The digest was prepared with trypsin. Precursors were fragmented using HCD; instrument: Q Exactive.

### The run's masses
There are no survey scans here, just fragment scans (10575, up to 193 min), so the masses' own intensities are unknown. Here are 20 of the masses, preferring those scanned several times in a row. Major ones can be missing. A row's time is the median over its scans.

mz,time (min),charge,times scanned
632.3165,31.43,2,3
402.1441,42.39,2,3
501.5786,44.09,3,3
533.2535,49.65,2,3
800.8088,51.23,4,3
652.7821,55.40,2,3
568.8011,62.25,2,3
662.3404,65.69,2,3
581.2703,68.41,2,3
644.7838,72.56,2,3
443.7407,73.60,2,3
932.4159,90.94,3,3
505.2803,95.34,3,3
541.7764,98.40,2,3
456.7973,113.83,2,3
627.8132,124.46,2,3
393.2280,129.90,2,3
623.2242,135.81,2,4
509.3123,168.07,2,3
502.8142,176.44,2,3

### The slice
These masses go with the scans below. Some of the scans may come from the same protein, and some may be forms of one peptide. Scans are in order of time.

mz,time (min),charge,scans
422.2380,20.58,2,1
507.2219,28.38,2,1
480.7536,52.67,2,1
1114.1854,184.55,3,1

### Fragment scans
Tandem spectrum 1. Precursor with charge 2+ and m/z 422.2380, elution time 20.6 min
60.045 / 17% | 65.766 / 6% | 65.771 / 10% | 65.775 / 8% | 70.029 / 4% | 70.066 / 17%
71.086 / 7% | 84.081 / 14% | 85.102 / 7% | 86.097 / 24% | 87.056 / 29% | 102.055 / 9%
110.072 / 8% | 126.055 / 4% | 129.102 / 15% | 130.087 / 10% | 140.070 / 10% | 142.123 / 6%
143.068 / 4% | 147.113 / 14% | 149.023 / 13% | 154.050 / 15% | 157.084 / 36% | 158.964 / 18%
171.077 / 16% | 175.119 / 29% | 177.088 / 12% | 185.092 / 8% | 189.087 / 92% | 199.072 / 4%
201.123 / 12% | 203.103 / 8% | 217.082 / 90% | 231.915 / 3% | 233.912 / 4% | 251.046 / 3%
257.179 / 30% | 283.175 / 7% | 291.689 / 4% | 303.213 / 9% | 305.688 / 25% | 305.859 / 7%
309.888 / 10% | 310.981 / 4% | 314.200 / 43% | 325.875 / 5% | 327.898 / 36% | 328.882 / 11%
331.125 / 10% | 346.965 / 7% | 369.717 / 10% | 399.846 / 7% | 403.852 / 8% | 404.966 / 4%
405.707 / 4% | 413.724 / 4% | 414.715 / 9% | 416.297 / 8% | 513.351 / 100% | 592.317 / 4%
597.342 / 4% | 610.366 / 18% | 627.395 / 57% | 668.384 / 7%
Explained peaks: -
Peptide matches: unidentified

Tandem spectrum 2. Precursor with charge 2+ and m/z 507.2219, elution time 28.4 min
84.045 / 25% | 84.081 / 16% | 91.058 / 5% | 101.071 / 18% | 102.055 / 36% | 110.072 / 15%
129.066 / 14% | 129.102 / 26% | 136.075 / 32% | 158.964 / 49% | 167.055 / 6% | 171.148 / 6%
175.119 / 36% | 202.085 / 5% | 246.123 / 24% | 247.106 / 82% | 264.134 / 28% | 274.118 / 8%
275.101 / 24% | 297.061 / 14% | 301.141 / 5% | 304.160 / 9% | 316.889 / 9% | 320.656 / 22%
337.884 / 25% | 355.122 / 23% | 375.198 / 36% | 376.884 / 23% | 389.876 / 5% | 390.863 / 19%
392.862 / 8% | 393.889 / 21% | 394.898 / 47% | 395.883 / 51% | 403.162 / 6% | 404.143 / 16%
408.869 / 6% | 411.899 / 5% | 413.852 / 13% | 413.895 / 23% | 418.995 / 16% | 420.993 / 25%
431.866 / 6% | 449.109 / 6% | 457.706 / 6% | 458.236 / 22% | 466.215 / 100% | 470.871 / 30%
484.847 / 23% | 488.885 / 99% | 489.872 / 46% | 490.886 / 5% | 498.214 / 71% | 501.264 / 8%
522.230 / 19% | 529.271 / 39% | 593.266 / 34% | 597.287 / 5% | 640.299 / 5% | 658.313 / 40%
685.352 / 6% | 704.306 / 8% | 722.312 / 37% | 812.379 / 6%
Explained peaks: 84.045 (imm E-H2O) | 101.071 (a1) | 102.055 (imm E) | 136.075 (imm Y) | 175.119 (y1) | 264.134 (a2) | 274.118 (b2-H2O) | 275.101 (b2-NH3) | 304.160 (y2) | 375.198 (y3) | 403.162 (b3-H2O) | 404.143 (b3-NH3) | 458.236 (y4-CH4SO) | 498.214 (p-H2O++) | 522.230 (y4) | 529.271 (y5-CH4SO) | 593.266 (y5) | 658.313 (y6-CH4SO) | 704.306 (y6-H2O) | 722.312 (y6)
Peptide matches:
* QYEAM[Oxidation]AER, 99%

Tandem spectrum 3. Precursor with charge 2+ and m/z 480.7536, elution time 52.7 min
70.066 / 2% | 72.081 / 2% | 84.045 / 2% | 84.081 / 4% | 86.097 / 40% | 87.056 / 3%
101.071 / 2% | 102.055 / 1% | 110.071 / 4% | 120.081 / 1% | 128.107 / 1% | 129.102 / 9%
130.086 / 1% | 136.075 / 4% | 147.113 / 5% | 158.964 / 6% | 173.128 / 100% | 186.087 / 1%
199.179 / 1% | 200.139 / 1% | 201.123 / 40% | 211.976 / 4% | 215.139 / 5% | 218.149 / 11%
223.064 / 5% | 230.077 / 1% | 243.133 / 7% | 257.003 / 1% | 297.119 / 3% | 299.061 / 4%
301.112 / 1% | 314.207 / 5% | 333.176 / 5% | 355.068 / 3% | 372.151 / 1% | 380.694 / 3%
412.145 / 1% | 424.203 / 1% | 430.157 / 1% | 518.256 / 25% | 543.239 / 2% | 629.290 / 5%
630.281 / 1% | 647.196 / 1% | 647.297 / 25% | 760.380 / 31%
Explained peaks: 84.045 (imm E-H2O) | 84.081 (imm K-NH3) | 86.097 (imm L/I) | 101.071 (imm Q) | 102.055 (imm E) | 129.102 (y1-H2O) | 130.086 (y1-NH3) | 147.113 (y1) | 173.128 (a2) | 186.087 (internal-GQ) | 200.139 (y2-H2O) | 201.123 (b2) | 215.139 (internal-LE-CO) | 218.149 (y2) | 243.133 (internal-LE) | 301.112 (internal-GQD) | 314.207 (b3) | 333.176 (y3) | 372.151 (internal-GQDA) | 380.694 (y7++) | 430.157 (internal-EGQD) | 518.256 (y5) | 629.290 (y6-H2O) | 647.297 (y6) | 760.380 (y7)
Peptide matches:
* SLLEGQDAK, 85%

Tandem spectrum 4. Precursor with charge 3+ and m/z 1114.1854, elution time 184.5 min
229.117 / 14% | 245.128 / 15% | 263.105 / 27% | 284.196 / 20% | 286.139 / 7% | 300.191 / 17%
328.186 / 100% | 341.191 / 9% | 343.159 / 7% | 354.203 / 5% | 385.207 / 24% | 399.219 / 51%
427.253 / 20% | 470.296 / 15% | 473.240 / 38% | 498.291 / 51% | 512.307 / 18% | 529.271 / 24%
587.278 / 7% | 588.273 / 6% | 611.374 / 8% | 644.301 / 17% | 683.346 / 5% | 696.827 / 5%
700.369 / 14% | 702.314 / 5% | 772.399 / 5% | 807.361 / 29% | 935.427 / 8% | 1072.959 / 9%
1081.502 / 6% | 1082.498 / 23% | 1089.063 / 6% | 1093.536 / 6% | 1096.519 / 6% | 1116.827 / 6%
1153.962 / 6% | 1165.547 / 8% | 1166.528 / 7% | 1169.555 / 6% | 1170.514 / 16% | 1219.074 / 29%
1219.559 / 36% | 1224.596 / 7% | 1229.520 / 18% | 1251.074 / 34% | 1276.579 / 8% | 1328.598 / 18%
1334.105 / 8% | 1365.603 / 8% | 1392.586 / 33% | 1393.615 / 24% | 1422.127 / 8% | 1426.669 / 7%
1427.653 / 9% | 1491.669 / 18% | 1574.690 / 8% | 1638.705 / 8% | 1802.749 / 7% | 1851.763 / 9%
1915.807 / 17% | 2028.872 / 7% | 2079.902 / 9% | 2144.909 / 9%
Explained peaks: 284.196 (internal-IVA) | 300.191 (a3) | 328.186 (b3) | 341.191 (y3) | 343.159 (internal-IND) | 427.253 (b4) | 470.296 (a5) | 473.240 (internal-DPFI) | 498.291 (b5) | 529.271 (y5) | 611.374 (b6) | 644.301 (y6) | 700.369 (internal-PFIDLN) | 807.361 (y7) | 935.427 (y8) | 1082.498 (y9) | 1251.074 (y20++) | 1365.603 (y22++) | 1422.127 (y23++) | 1638.705 (y13) | 1915.807 (y15) | 2028.872 (y16)
Peptide matches:
* VDIVAINDPFIDLNYMVYM[Dioxidation]FQYDSTHGK, 55%
* VDIVAINDPFIDLNYM[Dioxidation]VYMFQYDSTHGK, 30%

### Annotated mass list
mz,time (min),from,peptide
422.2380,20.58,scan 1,unlabelled
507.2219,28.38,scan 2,QYEAM[Oxidation]AER
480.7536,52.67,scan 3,SLLEGQDAK
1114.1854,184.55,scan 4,VDIVAINDPFIDLNYMVYM[Dioxidation]FQYDSTHGK (site uncertain)